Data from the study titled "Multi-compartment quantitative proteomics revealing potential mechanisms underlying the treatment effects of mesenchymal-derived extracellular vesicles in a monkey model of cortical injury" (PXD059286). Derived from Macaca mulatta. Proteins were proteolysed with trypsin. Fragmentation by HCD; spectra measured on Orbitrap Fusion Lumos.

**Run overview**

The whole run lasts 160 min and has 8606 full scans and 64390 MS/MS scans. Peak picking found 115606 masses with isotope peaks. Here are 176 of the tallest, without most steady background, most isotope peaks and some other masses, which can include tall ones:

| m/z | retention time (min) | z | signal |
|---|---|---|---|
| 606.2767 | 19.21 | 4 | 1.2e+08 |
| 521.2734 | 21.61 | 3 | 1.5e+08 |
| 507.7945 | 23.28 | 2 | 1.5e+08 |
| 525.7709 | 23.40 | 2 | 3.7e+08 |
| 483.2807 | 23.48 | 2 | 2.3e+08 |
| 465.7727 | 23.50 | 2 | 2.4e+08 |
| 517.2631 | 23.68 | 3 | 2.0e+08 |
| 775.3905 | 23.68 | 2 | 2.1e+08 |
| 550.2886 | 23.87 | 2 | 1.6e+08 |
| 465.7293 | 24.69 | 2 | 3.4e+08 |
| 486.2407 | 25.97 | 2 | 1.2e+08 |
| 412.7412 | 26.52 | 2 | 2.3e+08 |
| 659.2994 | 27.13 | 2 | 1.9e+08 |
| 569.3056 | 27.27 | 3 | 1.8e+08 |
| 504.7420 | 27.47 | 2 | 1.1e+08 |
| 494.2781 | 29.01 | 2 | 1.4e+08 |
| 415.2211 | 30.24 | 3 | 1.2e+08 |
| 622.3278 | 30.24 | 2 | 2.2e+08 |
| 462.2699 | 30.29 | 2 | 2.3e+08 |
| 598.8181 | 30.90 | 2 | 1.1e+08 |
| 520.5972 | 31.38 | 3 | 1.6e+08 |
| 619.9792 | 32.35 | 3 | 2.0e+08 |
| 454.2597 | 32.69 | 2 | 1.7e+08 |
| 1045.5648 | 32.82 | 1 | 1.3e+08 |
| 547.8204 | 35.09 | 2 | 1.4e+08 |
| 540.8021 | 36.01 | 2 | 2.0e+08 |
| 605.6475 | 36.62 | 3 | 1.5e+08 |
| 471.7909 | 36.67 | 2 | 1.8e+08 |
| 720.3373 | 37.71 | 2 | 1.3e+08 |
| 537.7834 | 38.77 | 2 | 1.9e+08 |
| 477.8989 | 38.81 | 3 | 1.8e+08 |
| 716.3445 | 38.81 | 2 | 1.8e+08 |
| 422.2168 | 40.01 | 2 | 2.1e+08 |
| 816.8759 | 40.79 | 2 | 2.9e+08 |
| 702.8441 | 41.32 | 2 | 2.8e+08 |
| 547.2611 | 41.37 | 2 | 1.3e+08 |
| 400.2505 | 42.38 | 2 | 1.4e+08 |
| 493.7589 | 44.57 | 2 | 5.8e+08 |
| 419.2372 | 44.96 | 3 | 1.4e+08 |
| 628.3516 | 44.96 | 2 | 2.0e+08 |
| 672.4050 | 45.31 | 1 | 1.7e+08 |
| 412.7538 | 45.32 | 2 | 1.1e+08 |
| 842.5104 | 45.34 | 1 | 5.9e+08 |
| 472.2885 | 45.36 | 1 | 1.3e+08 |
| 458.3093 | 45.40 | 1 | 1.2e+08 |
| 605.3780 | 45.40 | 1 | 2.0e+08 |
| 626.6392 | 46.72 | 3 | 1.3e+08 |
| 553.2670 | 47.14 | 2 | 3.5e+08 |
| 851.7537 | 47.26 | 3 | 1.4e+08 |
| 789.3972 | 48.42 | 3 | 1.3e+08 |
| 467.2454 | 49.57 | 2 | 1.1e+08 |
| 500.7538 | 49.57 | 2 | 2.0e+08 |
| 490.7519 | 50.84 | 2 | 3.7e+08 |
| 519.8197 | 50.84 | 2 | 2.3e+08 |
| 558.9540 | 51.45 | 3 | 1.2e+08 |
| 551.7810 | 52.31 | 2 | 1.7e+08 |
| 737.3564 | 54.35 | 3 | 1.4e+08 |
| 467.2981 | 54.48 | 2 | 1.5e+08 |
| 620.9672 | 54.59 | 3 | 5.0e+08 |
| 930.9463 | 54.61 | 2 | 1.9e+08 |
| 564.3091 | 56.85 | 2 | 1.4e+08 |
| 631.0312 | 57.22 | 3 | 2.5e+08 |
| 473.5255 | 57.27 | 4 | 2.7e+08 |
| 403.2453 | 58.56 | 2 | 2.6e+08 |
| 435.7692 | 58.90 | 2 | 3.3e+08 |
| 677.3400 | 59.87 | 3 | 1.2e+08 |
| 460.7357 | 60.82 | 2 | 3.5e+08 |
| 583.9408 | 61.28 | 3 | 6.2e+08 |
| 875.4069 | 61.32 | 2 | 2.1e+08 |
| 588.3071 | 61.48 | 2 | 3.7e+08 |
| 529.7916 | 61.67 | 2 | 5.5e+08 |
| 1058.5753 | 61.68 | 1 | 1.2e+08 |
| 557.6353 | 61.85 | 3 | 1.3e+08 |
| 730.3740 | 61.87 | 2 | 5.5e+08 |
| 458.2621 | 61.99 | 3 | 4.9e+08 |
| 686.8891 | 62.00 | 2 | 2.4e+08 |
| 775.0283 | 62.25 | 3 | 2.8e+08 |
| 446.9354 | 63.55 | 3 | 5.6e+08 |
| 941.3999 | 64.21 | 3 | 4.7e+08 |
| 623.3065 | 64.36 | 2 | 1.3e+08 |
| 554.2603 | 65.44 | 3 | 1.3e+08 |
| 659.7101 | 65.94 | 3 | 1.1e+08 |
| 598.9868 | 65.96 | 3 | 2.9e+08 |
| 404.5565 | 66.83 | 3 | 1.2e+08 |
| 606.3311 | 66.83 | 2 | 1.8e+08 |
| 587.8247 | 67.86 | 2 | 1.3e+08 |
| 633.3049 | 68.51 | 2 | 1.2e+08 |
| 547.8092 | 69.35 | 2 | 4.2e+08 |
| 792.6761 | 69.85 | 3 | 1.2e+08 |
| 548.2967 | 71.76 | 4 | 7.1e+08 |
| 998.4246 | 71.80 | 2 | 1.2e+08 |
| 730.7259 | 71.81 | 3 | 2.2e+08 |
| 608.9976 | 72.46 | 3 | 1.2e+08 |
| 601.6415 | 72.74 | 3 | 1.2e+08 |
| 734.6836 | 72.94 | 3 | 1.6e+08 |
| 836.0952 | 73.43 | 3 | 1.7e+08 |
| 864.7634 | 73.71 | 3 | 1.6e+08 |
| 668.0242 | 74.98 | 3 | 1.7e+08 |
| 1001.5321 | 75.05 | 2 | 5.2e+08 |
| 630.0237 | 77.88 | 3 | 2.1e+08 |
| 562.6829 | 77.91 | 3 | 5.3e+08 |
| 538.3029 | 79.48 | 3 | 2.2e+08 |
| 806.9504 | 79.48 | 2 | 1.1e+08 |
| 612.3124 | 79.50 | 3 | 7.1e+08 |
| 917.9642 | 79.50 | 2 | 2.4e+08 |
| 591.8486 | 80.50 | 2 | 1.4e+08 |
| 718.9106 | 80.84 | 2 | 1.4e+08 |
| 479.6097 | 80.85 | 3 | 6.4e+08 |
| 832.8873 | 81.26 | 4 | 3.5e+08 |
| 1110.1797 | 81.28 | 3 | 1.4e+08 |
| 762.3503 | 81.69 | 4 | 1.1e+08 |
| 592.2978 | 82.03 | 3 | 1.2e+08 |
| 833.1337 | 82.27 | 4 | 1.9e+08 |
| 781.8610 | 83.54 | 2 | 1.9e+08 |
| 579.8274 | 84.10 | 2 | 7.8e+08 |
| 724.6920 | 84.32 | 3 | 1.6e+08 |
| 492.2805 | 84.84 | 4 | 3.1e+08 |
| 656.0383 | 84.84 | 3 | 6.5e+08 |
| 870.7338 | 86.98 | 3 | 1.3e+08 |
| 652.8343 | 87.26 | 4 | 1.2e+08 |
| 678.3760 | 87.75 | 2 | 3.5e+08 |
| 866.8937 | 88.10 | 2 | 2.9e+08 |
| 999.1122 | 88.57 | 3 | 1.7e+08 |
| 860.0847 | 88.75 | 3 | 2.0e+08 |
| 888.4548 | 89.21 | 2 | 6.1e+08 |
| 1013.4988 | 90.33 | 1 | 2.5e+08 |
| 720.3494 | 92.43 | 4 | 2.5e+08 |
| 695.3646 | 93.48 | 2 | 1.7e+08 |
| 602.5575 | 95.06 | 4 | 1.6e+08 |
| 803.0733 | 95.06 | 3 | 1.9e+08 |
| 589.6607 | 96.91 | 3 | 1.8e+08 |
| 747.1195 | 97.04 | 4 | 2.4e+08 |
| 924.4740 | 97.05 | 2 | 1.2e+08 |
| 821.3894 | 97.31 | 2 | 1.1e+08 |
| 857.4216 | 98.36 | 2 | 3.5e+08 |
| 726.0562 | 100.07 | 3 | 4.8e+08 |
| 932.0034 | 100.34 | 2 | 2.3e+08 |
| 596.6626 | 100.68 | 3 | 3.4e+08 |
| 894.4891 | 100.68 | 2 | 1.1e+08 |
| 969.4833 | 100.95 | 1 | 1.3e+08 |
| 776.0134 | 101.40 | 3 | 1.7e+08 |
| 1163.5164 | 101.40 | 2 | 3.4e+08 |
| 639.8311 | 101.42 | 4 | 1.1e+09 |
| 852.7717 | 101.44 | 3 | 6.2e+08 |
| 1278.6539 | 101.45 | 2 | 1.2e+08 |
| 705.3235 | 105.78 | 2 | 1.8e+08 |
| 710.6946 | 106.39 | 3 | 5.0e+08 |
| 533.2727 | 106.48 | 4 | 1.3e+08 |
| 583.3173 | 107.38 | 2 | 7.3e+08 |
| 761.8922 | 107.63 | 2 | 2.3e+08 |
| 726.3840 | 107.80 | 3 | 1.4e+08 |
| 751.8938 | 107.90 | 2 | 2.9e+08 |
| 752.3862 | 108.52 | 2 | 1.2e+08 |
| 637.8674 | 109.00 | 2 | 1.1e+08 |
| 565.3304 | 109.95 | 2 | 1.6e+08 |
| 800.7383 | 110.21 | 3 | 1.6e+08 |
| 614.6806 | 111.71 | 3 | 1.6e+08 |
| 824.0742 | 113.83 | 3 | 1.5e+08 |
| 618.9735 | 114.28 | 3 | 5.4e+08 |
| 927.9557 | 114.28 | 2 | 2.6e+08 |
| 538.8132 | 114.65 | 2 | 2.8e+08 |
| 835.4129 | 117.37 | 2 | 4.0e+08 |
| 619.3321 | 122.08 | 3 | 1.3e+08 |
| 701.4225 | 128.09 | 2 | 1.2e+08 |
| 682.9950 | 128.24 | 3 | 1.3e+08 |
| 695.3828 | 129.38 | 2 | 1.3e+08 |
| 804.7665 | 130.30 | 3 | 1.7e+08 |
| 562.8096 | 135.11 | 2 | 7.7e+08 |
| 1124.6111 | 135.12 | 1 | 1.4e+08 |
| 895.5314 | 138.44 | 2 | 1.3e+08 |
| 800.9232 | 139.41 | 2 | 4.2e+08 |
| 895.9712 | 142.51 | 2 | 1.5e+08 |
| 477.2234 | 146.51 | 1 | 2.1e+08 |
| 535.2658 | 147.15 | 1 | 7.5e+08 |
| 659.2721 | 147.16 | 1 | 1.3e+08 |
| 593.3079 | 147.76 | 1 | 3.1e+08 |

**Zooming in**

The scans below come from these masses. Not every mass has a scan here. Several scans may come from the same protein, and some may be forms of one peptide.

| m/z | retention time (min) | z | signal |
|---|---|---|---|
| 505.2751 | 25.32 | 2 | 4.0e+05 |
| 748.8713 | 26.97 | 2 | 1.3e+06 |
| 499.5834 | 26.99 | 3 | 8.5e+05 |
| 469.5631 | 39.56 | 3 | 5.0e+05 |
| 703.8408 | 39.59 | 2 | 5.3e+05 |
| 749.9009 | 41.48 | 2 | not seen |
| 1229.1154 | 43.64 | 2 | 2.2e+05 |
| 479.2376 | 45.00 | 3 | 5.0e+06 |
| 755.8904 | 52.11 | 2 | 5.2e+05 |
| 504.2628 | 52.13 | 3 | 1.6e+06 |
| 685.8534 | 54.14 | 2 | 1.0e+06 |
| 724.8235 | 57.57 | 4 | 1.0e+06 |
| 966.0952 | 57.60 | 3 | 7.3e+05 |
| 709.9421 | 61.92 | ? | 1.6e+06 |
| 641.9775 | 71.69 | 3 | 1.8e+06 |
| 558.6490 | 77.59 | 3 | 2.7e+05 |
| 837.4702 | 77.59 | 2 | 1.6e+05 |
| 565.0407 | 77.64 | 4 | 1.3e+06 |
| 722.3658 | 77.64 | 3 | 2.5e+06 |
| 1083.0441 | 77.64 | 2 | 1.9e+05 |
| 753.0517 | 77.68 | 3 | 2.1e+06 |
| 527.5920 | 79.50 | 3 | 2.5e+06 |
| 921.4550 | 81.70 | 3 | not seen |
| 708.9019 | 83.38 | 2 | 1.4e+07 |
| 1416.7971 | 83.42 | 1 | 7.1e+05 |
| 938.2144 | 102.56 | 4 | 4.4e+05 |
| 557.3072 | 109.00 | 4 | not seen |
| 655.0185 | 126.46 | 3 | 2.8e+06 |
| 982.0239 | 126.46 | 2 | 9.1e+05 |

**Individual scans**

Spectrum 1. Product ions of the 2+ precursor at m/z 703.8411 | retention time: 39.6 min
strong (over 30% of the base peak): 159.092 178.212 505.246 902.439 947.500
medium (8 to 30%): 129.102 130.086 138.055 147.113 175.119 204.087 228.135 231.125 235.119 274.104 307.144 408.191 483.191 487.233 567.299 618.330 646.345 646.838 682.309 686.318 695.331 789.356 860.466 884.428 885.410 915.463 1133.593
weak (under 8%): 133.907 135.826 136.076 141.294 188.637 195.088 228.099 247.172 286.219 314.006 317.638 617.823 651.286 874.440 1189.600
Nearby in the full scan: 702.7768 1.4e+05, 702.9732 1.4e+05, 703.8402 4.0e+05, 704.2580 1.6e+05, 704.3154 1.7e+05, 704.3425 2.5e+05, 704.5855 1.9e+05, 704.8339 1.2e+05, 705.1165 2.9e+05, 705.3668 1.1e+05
Peaks accounted for:
* 129.102 = y1-H2O
* 130.086 = y1-NH3
* 147.113 = y1
* 159.092 = W immonium
* 274.104 = b3
* 307.144 = y2
* 408.191 = y3
* 487.233 = y4-H2O
* 505.246 = y4
* 567.299 = y9^2+
* 617.823 = y10^2+
* 618.330 = y5
* 695.331 = precursor-NH3^2+
* 789.356 = b7
* 860.466 = y7
* 874.440 = a8
* 884.428 = b8-H2O
* 885.410 = b8-NH3
* 902.439 = b8
* 947.500 = y8
Sequence: DGTWSNKIPTC(+57.02)K - near certain

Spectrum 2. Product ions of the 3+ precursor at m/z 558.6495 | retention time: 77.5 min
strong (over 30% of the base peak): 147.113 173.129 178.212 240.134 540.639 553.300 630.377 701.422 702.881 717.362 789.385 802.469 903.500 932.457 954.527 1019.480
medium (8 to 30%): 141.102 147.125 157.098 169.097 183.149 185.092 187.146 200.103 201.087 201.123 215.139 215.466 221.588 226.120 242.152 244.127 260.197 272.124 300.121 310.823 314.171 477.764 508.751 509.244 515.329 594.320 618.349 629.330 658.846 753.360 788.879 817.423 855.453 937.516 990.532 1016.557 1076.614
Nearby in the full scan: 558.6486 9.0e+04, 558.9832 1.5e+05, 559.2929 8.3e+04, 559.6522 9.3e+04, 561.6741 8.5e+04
Peaks accounted for:
* 147.113 = y1
* 187.146 = y3^2+
* 240.134 = b2-H2O
* 260.197 = y2
* 314.171 = internal IAE
* 553.300 = b5-H2O
* 630.377 = y5
* 701.422 = y6
* 802.469 = y7
* 855.453 = b8-NH3
* 903.500 = y8
* 990.532 = y9
Sequence: EKIAELSTTAQEIIK - near certain

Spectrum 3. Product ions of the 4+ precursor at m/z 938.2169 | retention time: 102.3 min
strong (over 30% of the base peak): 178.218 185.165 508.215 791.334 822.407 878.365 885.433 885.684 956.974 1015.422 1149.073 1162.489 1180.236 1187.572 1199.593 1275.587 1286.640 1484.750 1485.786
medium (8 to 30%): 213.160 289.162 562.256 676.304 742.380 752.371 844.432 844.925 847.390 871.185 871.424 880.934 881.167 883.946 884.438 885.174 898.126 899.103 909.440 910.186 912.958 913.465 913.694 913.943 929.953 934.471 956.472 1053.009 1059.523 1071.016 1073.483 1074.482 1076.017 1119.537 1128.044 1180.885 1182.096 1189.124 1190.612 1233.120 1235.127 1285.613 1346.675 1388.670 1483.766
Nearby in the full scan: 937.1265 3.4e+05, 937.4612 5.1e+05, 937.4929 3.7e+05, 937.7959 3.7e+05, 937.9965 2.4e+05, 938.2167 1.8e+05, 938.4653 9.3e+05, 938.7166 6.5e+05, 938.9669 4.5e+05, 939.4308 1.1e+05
Peaks accounted for:
* 185.165 = a2
* 213.160 = b2
* 289.162 = y2
* 508.215 = y9^2+
* 562.256 = y5
* 676.304 = y6
* 742.380 = y13-H2O^2+
* 752.371 = y20^3+
* 791.334 = y7
* 822.407 = y22^3+
* 844.432 = y15^2+
* 878.365 = y8
* 885.174 = y32^4+
* 912.958 = y16^2+
* 913.465 = y16^2+ 13C
* 956.472 = y17^2+
* 956.974 = y17^2+ 13C
* 1015.422 = y9
* 1059.523 = b10
* 1071.016 = y19^2+
* 1119.537 = y20-NH3^2+
* 1128.044 = y20^2+
* 1162.489 = y10
* 1233.120 = y22^2+
* 1275.587 = y11
* 1285.613 = b12
* 1388.670 = y12
Sequence: VLGPFC(+57.02)GEKAPEPINTQSHSVLILFHSDNSGENR - near certain

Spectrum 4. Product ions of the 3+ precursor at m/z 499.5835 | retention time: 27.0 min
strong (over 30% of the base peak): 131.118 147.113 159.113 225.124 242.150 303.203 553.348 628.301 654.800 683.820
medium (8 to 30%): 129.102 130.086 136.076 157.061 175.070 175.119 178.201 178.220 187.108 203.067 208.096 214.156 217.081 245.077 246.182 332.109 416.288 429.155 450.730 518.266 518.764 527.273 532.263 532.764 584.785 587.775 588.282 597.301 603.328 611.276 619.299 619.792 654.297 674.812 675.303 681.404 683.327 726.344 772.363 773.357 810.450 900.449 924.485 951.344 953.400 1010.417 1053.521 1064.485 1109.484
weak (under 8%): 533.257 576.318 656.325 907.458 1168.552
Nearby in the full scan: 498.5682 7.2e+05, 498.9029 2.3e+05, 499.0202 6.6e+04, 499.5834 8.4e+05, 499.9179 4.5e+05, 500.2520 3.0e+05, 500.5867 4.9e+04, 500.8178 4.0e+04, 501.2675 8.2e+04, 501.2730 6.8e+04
Peaks accounted for:
* 129.102 = y1-H2O
* 130.086 = y1-NH3
* 147.113 = y1
* 175.070 = internal SD-CO
* 203.067 = internal SD
* 214.156 = a2
* 217.081 = internal DE-CO
* 225.124 = b2-NH3
* 242.150 = b2
* 245.077 = internal DE
* 246.182 = y2
* 303.203 = y3
* 332.109 = internal SDE
* 416.288 = y4
* 518.266 = y9-H2O^2+
* 518.764 = y9-NH3^2+
* 527.273 = y9^2+
* 553.348 = y5
* 584.785 = y10^2+
* 619.299 = y11-H2O^2+
* 619.792 = y11-NH3^2+
* 628.301 = y11^2+
* 681.404 = y6
* 683.327 = y12-H2O^2+
* 683.820 = y12-NH3^2+
* 810.450 = y7
* 907.458 = y8-NH3
* 924.485 = y8
* 1053.521 = y9
* 1168.552 = y10
Sequence: LQSDENEQHLGVK - near certain

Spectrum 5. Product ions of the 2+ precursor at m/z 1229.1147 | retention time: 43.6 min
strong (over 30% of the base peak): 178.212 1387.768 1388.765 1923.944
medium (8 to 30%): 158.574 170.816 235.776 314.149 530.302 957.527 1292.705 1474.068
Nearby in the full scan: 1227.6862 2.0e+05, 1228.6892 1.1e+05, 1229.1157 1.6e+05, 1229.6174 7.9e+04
Peaks accounted for:
* 314.149 = b4
* 530.302 = y5
* 957.527 = y9
* 1387.768 = y13
Sequence: AAGNEC(+57.02)PELQPPVHGKIEPSQAK - toss-up

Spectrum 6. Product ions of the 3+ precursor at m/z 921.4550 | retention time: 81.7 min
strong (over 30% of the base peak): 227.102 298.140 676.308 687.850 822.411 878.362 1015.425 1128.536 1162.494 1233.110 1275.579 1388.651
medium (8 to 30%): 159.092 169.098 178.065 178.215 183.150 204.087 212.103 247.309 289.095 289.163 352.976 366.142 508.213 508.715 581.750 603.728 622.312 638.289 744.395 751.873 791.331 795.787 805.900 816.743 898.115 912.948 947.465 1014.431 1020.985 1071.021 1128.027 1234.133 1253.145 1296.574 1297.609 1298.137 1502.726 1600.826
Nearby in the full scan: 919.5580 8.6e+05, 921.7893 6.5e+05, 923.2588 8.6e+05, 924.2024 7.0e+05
Against scan 3, this peptide measures about 987.50 Da lighter. The peaks in common include that scan's y10, y11, y12, y16^2+, y19^2+, y20^2+, y22^2+ and y22^3+.
Peaks accounted for:
* 169.098 = b2
* 227.102 = internal PE
* 289.163 = y2
* 298.140 = b3
* 508.213 = y9^2+
* 508.715 = y9^2+ 13C
* 581.750 = y10^2+
* 622.312 = b6
* 638.289 = y11^2+
* 676.308 = y6
* 687.850 = b13^2+
* 744.395 = b14^2+
* 791.331 = y7
* 822.411 = y22^3+
* 878.362 = y8
* 912.948 = y16^2+
* 947.465 = y17-H2O^2+
* 1015.425 = y9
* 1071.021 = y19^2+
* 1128.027 = y20^2+
* 1128.536 = y20^2+ 13C
* 1162.494 = y10
* 1233.110 = y22^2+
* 1275.579 = y11
* 1297.609 = y23^2+
* 1388.651 = y12
* 1600.826 = y14
Sequence: APEPINTQSHSVLILFHSDNSGENR - near certain

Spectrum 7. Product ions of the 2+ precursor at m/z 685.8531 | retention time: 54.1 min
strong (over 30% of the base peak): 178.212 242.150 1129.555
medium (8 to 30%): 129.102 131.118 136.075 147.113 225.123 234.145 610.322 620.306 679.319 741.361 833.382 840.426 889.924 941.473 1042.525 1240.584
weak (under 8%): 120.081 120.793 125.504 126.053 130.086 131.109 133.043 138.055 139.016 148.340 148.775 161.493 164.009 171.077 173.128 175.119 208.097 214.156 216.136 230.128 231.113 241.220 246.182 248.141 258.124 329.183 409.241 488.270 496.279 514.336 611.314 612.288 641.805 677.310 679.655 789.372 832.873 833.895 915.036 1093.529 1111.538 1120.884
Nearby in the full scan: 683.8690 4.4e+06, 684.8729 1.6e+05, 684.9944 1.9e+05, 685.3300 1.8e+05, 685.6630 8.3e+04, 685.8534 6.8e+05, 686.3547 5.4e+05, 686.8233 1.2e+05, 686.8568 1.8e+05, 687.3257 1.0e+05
Peaks accounted for:
* 129.102 = y1-H2O
* 130.086 = y1-NH3
* 136.075 = Y immonium
* 147.113 = y1
* 214.156 = a2
* 225.123 = b2-NH3
* 242.150 = b2
* 246.182 = y2
* 329.183 = b3
* 409.241 = y3
* 496.279 = y4
* 610.322 = y5
* 620.306 = y11-H2O^2+
* 741.361 = y6
* 840.426 = y7
* 941.473 = y8
* 1042.525 = y9
* 1111.538 = y10-H2O
* 1129.555 = y10
* 1240.584 = y11-NH3
Sequence: LQSTTVMNSYVK - near certain

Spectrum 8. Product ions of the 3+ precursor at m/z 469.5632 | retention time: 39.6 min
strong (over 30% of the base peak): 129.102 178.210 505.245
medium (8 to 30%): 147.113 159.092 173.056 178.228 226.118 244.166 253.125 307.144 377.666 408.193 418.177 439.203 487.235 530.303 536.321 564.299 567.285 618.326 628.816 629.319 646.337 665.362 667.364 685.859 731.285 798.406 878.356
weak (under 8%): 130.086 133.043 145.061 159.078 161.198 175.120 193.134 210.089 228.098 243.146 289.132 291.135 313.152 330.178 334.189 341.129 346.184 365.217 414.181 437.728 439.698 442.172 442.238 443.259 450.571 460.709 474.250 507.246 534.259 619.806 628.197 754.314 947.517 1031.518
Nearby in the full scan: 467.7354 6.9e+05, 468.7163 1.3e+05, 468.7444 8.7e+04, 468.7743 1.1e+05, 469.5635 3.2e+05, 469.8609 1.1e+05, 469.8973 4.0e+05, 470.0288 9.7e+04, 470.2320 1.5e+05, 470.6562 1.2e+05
The same neutral mass as scan 1, in a different charge state and at about the same time. Recurring here: scan 1's y1, y2, y3, y4, y5 and y9^2+.
Peaks accounted for:
* 129.102 = y1-H2O
* 130.086 = y1-NH3
* 133.043 = C(cam) immonium
* 145.061 = a2
* 147.113 = y1
* 159.092 = W immonium
* 173.056 = b2
* 253.125 = y4^2+
* 289.132 = y2-H2O
* 307.144 = y2
* 330.178 = internal SNK
* 408.193 = y3
* 442.172 = b4-H2O
* 443.259 = internal SNKI
* 474.250 = y8^2+
* 487.235 = y4-H2O
* 505.245 = y4
* 567.285 = y9^2+
* 618.326 = y5
* 646.337 = y11^2+
Sequence: DGTWSNKIPTC(+57.02)K - near certain

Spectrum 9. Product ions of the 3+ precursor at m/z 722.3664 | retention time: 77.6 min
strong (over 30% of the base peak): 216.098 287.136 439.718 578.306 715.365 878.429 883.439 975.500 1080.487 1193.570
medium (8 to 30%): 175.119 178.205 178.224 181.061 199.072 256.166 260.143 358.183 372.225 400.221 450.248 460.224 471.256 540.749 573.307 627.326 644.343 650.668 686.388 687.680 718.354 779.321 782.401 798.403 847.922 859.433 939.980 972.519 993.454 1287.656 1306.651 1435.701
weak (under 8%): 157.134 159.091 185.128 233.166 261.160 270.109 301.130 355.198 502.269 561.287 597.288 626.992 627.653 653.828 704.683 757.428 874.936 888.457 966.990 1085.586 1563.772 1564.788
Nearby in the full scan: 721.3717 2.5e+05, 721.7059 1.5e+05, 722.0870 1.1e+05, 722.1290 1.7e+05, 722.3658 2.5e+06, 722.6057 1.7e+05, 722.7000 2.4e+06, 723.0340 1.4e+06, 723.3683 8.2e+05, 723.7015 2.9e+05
Peaks accounted for:
* 157.134 = internal AI-CO
* 175.119 = y1
* 185.128 = internal AI
* 199.072 = b2-NH3
* 216.098 = b2
* 256.166 = internal AIA
* 260.143 = internal MK
* 270.109 = b3-NH3
* 287.136 = b3
* 301.130 = internal YH
* 358.183 = y5^2+
* 372.225 = a4
* 400.221 = b4
* 439.718 = y6^2+
* 450.248 = y3
* 460.224 = internal AMKE
* 471.256 = b5
* 502.269 = internal MKEI
* 540.749 = y8^2+
* 578.306 = y4
* 597.288 = y9^2+
* 626.992 = y15^3+
* 627.326 = y15^3+ 13C
* 644.343 = b12^2+
* 650.668 = y16^3+
* 653.828 = y10^2+
* 715.365 = y5
* 718.354 = y11^2+
* 782.401 = y12^2+
* 847.922 = y13^2+
* 859.433 = b8
* 874.936 = y14-NH3^2+
* 878.429 = y6
* 883.439 = y14^2+
* 939.980 = y15^2+
* 966.990 = y16-NH3^2+
* 972.519 = b9
* 975.500 = y16^2+
* 993.454 = y7
* 1080.487 = y8
* 1193.570 = y9
* 1287.656 = b12
* 1306.651 = y10
* 1435.701 = y11
Sequence: SQAIAMKEIISDYHQQFR - near certain

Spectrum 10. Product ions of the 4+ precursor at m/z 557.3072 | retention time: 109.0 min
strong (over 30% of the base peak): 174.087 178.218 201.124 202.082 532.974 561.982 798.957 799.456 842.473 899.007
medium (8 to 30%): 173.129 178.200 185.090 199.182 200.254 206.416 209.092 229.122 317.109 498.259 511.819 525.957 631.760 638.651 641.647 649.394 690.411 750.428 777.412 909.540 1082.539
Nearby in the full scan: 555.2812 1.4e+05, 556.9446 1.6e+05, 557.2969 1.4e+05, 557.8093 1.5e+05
Peaks accounted for:
* 173.129 = internal LS-CO
* 174.087 = a2
* 201.124 = internal LS
* 202.082 = b2
* 317.109 = b3
* 498.259 = y3
* 511.819 = y8^2+
* 532.974 = y13^3+
* 561.982 = y14^3+
* 649.394 = y10^2+
* 750.428 = y12^2+
* 798.957 = y13^2+
* 799.456 = y13^2+ 13C
* 842.473 = y14^2+
* 899.007 = y15^2+
* 909.540 = y7
Sequence: NSDLLSPSDFKIILGKHWR - near certain

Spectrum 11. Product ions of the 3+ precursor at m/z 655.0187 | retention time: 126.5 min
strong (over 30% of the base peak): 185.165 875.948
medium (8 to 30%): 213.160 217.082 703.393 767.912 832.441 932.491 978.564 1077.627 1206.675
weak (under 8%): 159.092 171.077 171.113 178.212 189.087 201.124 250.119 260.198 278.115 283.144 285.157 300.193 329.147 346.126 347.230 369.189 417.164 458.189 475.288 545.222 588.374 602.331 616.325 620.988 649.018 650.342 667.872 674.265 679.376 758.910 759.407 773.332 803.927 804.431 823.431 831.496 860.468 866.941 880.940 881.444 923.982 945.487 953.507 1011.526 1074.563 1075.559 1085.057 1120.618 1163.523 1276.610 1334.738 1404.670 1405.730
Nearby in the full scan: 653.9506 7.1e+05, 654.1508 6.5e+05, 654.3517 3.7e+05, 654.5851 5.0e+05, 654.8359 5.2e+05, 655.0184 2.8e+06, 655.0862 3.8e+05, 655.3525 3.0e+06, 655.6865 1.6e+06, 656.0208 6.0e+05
Peaks accounted for:
* 185.165 = a2
* 189.087 = internal SE-CO
* 201.124 = internal LS
* 213.160 = b2
* 217.082 = internal SE
* 260.198 = y2
* 300.193 = b3
* 329.147 = internal EAQ
* 346.126 = internal SEE
* 347.230 = y3
* 417.164 = internal SEEA
* 458.189 = internal EEAQ
* 475.288 = y4
* 588.374 = y5
* 649.018 = precursor-H2O^3+
* 667.872 = y11^2+
* 758.910 = y13-H2O^2+
* 759.407 = y13-H2O^2+ 13C
* 767.912 = y13^2+
* 823.431 = y14-H2O^2+
* 831.496 = y7
* 832.441 = y14^2+
* 866.941 = y15-H2O^2+
* 875.948 = y15^2+
* 923.982 = y16-NH3^2+
* 932.491 = y16^2+
* 978.564 = y8
* 1077.627 = y9
* 1206.675 = y10
* 1334.738 = y11
Sequence: VLSEEAQEVFKDIQSLK - near certain

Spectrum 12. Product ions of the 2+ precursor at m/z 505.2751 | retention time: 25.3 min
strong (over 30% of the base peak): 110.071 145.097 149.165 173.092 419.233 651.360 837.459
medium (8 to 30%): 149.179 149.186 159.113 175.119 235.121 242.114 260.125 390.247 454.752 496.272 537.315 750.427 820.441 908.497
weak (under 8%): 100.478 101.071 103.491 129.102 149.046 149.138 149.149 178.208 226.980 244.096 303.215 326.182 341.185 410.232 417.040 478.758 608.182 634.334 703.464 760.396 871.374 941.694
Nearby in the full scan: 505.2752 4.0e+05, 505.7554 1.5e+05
Peaks accounted for:
* 145.097 = a2
* 173.092 = b2
* 175.119 = y1
* 326.182 = y3-NH3
* 410.232 = y9-H2O^2+
* 419.233 = y9^2+
* 454.752 = y10^2+
* 496.272 = precursor-H2O^2+
* 820.441 = y9-NH3
* 837.459 = y9
* 908.497 = y10
Sequence: TAPPSAAAPAR - likely

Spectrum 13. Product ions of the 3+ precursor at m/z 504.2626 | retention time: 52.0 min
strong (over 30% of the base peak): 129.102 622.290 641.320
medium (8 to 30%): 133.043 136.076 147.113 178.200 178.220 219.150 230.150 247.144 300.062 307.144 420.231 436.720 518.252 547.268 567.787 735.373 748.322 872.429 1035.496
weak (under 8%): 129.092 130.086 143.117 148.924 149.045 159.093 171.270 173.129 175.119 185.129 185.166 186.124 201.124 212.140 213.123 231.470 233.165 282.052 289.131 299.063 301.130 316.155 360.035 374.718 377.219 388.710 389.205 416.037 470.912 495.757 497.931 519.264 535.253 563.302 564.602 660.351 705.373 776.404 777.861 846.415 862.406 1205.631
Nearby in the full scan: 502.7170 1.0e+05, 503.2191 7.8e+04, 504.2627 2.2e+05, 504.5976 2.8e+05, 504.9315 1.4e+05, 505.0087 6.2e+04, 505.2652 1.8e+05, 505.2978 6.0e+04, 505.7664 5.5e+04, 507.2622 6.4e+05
Peaks accounted for:
* 129.102 = y1-H2O
* 130.086 = y1-NH3
* 133.043 = C(cam) immonium
* 136.076 = Y immonium
* 147.113 = y1
* 173.129 = internal LS-CO
* 201.124 = internal LS
* 212.140 = b2-H2O
* 213.123 = b2-NH3
* 219.150 = internal FV-CO
* 230.150 = b2
* 247.144 = internal FV
* 301.130 = internal YH
* 307.144 = y2
* 377.219 = b3
* 388.710 = b6^2+
* 420.231 = y3
* 436.720 = y7^2+
* 518.252 = y8^2+
* 535.253 = y4
* 547.268 = internal FVYH
* 567.787 = y9^2+
* 622.290 = y5
* 641.320 = y10^2+
* 705.373 = y11^2+
* 735.373 = y6
* 776.404 = b6
* 872.429 = y7
* 1035.496 = y8
Sequence: TKFVYHLSDLC(+57.02)K - near certain

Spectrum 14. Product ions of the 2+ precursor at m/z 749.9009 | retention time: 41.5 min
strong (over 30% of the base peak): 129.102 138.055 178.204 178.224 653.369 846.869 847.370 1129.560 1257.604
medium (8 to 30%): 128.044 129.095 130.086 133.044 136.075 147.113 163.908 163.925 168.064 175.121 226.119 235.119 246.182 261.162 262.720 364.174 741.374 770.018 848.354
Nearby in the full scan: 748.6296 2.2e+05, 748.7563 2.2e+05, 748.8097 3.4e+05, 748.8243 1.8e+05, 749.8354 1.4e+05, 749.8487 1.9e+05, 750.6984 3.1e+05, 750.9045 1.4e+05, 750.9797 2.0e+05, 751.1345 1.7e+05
Against scan 7, this peptide measures about 128.10 Da heavier. The peaks in common include that scan's y1, y2 and y10.
Peaks accounted for:
* 129.102 = y1-H2O
* 130.086 = y1-NH3
* 136.075 = Y immonium
* 147.113 = y1
* 246.182 = y2
* 1129.560 = y10
Sequence: KLQSTTVMNSYVK - very likely

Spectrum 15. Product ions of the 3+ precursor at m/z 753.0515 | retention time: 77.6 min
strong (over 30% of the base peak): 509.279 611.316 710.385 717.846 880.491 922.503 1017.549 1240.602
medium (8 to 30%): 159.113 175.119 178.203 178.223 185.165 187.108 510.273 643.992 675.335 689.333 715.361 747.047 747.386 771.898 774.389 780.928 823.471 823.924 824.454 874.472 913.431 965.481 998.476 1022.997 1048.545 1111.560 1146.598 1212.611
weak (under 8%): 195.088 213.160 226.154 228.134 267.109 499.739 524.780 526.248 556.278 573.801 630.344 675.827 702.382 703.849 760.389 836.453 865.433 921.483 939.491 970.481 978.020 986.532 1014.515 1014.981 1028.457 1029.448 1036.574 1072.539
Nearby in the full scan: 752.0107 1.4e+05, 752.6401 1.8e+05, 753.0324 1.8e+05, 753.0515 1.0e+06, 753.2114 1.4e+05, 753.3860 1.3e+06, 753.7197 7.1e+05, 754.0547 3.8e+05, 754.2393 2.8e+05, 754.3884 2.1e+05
Peaks accounted for:
* 175.119 = y1
* 185.165 = a2
* 195.088 = internal HG
* 213.160 = b2
* 267.109 = internal EH
* 499.739 = b9^2+
* 509.279 = y9^2+
* 510.273 = y4
* 556.278 = b10^2+
* 573.801 = y10^2+
* 611.316 = y5
* 630.344 = y11^2+
* 643.992 = y17^3+
* 689.333 = b12^2+
* 710.385 = y6
* 715.361 = b6
* 717.846 = b13^2+
* 747.047 = precursor-H2O^3+
* 747.386 = precursor-NH3^3+
* 771.898 = y14^2+
* 774.389 = b14^2+
* 823.471 = y7
* 823.924 = b15^2+
* 865.433 = b16-H2O^2+
* 880.491 = y8
* 965.481 = y17^2+
* 970.481 = a9
* 998.476 = b9
* 1017.549 = y9
* 1022.997 = y18^2+
* 1072.539 = y19^2+
* 1111.560 = b10
* 1146.598 = y10
* 1212.611 = a11
* 1240.602 = b11
Sequence: IVDC(+57.02)RAPGELEHGLVTFSTR - near certain

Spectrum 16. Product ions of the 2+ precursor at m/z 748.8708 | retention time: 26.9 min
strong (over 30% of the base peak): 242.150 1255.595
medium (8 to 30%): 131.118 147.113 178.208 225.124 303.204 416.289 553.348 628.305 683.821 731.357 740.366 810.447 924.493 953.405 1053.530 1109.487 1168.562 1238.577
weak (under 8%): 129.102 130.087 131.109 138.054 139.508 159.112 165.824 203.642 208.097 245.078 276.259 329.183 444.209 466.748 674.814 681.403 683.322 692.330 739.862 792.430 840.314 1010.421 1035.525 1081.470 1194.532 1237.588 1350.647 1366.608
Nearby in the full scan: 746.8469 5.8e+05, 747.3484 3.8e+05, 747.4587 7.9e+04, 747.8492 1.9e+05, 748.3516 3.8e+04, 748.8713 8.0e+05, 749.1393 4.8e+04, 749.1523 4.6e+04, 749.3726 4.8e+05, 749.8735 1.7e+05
Same neutral mass as scan 4, in a different charge state and at about the same time. The peaks in common include that scan's y4, y5, y6, y7, y8, y9, y10 and y11^2+.
Peaks accounted for:
* 129.102 = y1-H2O
* 130.087 = y1-NH3
* 147.113 = y1
* 225.124 = b2-NH3
* 242.150 = b2
* 245.078 = internal DE
* 303.204 = y3
* 329.183 = b3
* 416.289 = y4
* 444.209 = b4
* 553.348 = y5
* 628.305 = y11^2+
* 681.403 = y6
* 683.322 = y12-H2O^2+
* 683.821 = y12-NH3^2+
* 692.330 = y12^2+
* 739.862 = precursor-H2O^2+
* 740.366 = precursor-NH3^2+
* 792.430 = y7-H2O
* 810.447 = y7
* 924.493 = y8
* 1035.525 = y9-H2O
* 1053.530 = y9
* 1081.470 = b9
* 1168.562 = y10
* 1194.532 = b10
* 1237.588 = y11-H2O
* 1238.577 = y11-NH3
* 1255.595 = y11
* 1350.647 = b12
* 1366.608 = y12-NH3
Sequence: LQSDENEQHLGVK - near certain

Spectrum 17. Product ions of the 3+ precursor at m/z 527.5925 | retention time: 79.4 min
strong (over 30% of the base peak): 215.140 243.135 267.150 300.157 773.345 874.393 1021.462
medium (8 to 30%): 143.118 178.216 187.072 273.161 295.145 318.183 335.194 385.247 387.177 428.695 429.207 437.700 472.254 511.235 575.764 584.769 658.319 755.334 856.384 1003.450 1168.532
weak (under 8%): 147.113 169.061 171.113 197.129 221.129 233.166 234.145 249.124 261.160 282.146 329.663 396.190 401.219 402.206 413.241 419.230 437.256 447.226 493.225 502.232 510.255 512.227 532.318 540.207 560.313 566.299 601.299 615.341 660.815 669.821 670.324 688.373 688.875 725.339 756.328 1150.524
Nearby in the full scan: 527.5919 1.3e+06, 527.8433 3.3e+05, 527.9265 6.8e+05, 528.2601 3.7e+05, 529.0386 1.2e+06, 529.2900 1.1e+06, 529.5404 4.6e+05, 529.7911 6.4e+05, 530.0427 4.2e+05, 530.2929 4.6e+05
Peaks accounted for: nothing assigned
Sequence: unidentified

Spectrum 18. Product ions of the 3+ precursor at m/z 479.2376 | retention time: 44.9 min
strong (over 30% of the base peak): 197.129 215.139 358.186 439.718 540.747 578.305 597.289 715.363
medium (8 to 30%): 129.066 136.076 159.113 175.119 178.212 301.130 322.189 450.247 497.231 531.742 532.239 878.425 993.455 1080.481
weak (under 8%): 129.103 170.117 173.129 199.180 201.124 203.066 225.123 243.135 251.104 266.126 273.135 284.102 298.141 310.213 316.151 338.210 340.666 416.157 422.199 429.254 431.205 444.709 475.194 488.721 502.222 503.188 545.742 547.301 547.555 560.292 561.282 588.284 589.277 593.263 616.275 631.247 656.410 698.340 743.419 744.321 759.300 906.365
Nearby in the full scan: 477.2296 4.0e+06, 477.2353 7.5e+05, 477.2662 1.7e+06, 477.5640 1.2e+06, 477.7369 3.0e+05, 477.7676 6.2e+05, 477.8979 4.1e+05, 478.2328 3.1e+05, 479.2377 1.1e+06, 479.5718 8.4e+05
Compared with scan 9, this peptide measures about 729.39 Da lighter. Recurring here: that scan's y5, y5^2+, y6, y6^2+, y7, y8, y8^2+ and y9^2+. Moved by the same mass: that scan's b9 to 243.135 (b2 here).
Peaks accounted for:
* 136.076 = Y immonium
* 173.129 = internal IS-CO
* 175.119 = y1
* 201.124 = internal IS
* 203.066 = internal SD
* 215.139 = a2
* 225.123 = b2-H2O
* 243.135 = b2
* 266.126 = internal HQ
* 273.135 = internal YH-CO
* 298.141 = internal ISD-H2O
* 301.130 = internal YH
* 316.151 = internal ISD
* 322.189 = y2
* 338.210 = b3-H2O
* 358.186 = y5^2+
* 416.157 = internal DYH
* 431.205 = y6-NH3^2+
* 439.718 = y6^2+
* 450.247 = y3
* 488.721 = y7-NH3^2+
* 497.231 = y7^2+
* 503.188 = internal SDYH
* 531.742 = y8-H2O^2+
* 532.239 = y8-NH3^2+
* 540.747 = y8^2+
* 560.292 = y4-H2O
* 561.282 = y4-NH3
* 578.305 = y4
* 588.284 = y9-H2O^2+
* 597.289 = y9^2+
* 698.340 = y5-NH3
* 715.363 = y5
* 878.425 = y6
* 993.455 = y7
* 1080.481 = y8
Sequence: EIISDYHQQFR - near certain

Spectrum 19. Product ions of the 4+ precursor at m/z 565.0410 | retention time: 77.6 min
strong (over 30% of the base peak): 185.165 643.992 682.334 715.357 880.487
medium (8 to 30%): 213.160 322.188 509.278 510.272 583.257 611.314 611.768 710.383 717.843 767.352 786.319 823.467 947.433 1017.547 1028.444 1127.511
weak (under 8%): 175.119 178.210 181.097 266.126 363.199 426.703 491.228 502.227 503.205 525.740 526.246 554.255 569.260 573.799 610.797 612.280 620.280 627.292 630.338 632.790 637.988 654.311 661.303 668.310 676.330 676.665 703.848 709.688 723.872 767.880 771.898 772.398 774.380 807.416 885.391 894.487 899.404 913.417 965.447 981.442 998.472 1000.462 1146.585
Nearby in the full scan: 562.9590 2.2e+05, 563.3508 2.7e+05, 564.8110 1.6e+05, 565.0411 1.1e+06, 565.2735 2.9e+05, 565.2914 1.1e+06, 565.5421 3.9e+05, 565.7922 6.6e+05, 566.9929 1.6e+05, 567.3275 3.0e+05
Same neutral mass as scan 15, in a different charge state and at about the same time. Shared peaks include scan 15's y8, y9, y9^2+, y10, y10^2+, y11^2+, y14^2+ and y17^3+.
Peaks accounted for:
* 175.119 = y1
* 185.165 = a2
* 213.160 = b2
* 363.199 = y3
* 426.703 = b8-NH3^2+
* 491.228 = b9-NH3^2+
* 503.205 = internal DC(+57.02)RA
* 509.278 = y9^2+
* 510.272 = y4
* 573.799 = y10^2+
* 611.314 = y5
* 627.292 = b5-NH3
* 630.338 = y11^2+
* 643.992 = y17^3+
* 682.334 = y18^3+
* 710.383 = y6
* 715.357 = b6
* 717.843 = b13^2+
* 771.898 = y14^2+
* 772.398 = y14^2+ 13C
* 774.380 = b14^2+
* 807.416 = y15^2+
* 823.467 = y7
* 880.487 = y8
* 981.442 = b9-NH3
* 998.472 = b9
* 1017.547 = y9
* 1146.585 = y10
Sequence: IVDC(+57.02)RAPGELEHGLVTFSTR - near certain

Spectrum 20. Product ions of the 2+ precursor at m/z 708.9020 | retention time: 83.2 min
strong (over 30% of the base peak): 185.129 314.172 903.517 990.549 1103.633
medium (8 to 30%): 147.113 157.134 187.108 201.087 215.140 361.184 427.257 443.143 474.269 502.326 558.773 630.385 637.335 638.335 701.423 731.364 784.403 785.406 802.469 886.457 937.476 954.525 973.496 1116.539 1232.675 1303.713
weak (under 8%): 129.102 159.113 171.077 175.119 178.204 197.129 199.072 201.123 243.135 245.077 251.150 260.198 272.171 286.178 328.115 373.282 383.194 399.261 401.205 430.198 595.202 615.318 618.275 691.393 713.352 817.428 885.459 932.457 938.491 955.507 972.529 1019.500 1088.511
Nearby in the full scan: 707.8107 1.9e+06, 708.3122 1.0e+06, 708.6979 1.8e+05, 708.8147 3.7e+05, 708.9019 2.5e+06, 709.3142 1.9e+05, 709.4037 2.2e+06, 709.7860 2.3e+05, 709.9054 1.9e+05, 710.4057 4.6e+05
Against scan 2, this peptide measures about 257.14 Da lighter. Recurring here: scan 2's y1, y2, y5, y6, y7, y8 and y9.
Peaks accounted for:
* 129.102 = y1-H2O
* 147.113 = y1
* 157.134 = a2
* 185.129 = b2
* 201.087 = internal AE
* 201.123 = internal LS
* 215.140 = internal EL-CO
* 243.135 = internal EL
* 260.198 = y2
* 286.178 = a3
* 314.172 = b3
* 373.282 = y3
* 399.261 = a4
* 401.205 = internal AELS
* 427.257 = b4
* 502.326 = y4
* 630.385 = y5
* 701.423 = y6
* 802.469 = y7
* 903.517 = y8
* 990.549 = y9
* 1103.633 = y10
* 1232.675 = y11
* 1303.713 = y12
Sequence: IAELSTTAQEIIK - near certain

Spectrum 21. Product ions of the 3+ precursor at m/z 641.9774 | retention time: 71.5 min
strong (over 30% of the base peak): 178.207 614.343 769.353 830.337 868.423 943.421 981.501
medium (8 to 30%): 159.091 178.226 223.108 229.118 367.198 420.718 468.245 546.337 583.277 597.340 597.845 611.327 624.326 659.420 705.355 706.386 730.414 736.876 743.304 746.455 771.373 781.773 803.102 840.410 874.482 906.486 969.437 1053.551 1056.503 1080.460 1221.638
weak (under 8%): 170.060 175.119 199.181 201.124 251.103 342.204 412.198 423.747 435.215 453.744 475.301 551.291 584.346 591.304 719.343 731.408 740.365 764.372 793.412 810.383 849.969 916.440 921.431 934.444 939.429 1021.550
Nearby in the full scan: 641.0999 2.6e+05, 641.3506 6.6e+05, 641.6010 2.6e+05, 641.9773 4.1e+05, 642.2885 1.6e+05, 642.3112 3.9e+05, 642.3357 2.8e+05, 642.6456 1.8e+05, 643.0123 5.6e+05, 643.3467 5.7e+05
Peaks accounted for:
* 223.108 = a2
* 251.103 = b2
* 367.198 = y3
* 468.245 = y4
* 583.277 = y5
* 743.304 = y6
* 769.353 = b6
* 830.337 = y7
* 868.423 = b7
* 943.421 = y8
* 981.501 = b8
* 1056.503 = y9
Sequence: YSFKDQVLISC(+57.02)DTGYK - near certain

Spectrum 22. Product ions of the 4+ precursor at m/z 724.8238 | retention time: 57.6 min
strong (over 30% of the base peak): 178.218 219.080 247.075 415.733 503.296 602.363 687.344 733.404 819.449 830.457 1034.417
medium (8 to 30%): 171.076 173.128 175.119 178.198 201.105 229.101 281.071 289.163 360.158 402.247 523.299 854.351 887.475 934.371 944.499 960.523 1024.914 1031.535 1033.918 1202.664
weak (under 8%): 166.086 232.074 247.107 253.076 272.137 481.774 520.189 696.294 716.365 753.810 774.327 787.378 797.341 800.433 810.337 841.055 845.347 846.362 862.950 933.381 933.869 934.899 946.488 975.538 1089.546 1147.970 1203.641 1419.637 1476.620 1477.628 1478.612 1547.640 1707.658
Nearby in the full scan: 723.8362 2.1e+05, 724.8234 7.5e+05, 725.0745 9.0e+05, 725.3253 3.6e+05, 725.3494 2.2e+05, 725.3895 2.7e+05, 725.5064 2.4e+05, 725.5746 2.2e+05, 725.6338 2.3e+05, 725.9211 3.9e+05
Peaks accounted for:
* 175.119 = y1
* 201.105 = internal PM-CO
* 219.080 = a2
* 229.101 = internal PM
* 232.074 = internal C(+57.02)A
* 247.075 = b2
* 272.137 = y2-NH3
* 289.163 = y2
* 360.158 = b3
* 402.247 = y3
* 415.733 = y7^2+
* 503.296 = y4
* 520.189 = b4
* 602.363 = y5
* 696.294 = b13^2+
* 733.404 = y6
* 830.457 = y7
* 887.475 = y8
* 933.381 = b18^2+
* 944.499 = y9
* 1024.914 = b21-H2O^2+
* 1031.535 = y10
* 1033.918 = b21^2+
* 1034.417 = b9
* 1147.970 = b23^2+
Sequence: DMIC(+57.02)AGEKEGGKDAC(+57.02)AGDSGGPMVTLNR - near certain

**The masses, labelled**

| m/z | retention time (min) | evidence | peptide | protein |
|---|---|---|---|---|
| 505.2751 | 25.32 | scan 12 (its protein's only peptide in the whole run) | TAPPSAAAPAR (uncertain) | Palmitoyltransferase (G7NQ56), if the peptide is right (rests on one peptide) |
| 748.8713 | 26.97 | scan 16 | LQSDENEQHLGVK | MASP1 |
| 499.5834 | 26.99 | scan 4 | LQSDENEQHLGVK | MASP1 |
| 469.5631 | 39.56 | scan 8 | DGTWSNKIPTC(+57.02)K | MASP1 |
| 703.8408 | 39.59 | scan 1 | DGTWSNKIPTC(+57.02)K | MASP1 |
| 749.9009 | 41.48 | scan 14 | KLQSTTVMNSYVK | APOB |
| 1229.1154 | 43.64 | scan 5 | AAGNEC(+57.02)PELQPPVHGKIEPSQAK (uncertain) | MASP1, if the peptide is right |
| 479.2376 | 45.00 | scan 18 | EIISDYHQQFR | APOB |
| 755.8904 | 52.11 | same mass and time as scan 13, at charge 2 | TKFVYHLSDLC(+57.02)K | JCHAIN |
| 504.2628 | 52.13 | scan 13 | TKFVYHLSDLC(+57.02)K | JCHAIN |
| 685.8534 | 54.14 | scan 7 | LQSTTVMNSYVK | APOB |
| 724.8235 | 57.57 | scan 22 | DMIC(+57.02)AGEKEGGKDAC(+57.02)AGDSGGPMVTLNR | MASP1 |
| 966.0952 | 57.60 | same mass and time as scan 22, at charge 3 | DMIC(+57.02)AGEKEGGKDAC(+57.02)AGDSGGPMVTLNR | MASP1 |
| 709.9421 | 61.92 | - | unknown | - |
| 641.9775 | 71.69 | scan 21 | YSFKDQVLISC(+57.02)DTGYK | MASP1 |
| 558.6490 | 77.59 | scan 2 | EKIAELSTTAQEIIK | APOB |
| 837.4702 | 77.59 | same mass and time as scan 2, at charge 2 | EKIAELSTTAQEIIK | APOB |
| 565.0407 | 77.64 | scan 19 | IVDC(+57.02)RAPGELEHGLVTFSTR | MASP1 |
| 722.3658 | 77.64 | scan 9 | SQAIAMKEIISDYHQQFR | APOB |
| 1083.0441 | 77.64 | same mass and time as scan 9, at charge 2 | SQAIAMKEIISDYHQQFR | APOB |
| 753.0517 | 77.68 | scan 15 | IVDC(+57.02)RAPGELEHGLVTFSTR | MASP1 |
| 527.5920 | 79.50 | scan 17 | unknown | - |
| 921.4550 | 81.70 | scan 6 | APEPINTQSHSVLILFHSDNSGENR | MASP1 |
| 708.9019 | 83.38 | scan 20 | IAELSTTAQEIIK | APOB |
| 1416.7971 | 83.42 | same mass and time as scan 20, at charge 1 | IAELSTTAQEIIK | APOB |
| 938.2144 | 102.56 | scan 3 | VLGPFC(+57.02)GEKAPEPINTQSHSVLILFHSDNSGENR | MASP1 |
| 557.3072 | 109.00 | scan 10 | NSDLLSPSDFKIILGKHWR | MASP1 |
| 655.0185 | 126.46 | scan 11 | VLSEEAQEVFKDIQSLK | APOB |
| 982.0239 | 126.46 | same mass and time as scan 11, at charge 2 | VLSEEAQEVFKDIQSLK | APOB |

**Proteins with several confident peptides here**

- Scans 1, 3, 4, 6, 8, 10, 15, 16, 19, 21 and 22: 8 peptides of Mannan-binding lectin serine protease 1 (MASP1, A0A5F8A9D1). These scans cover residues 255-288, 319-334, 352-383, 505-536 and 628-655 of its 699 residues. Scan 5 may belong here too.
- Scans 2, 7, 9, 11, 14, 18 and 20: 7 peptides of Apolipoprotein B-100 (APOB, F7CEU1). These scans cover residues 4267-4283, 4456-4488 and 4533-4545 of its 4555 residues.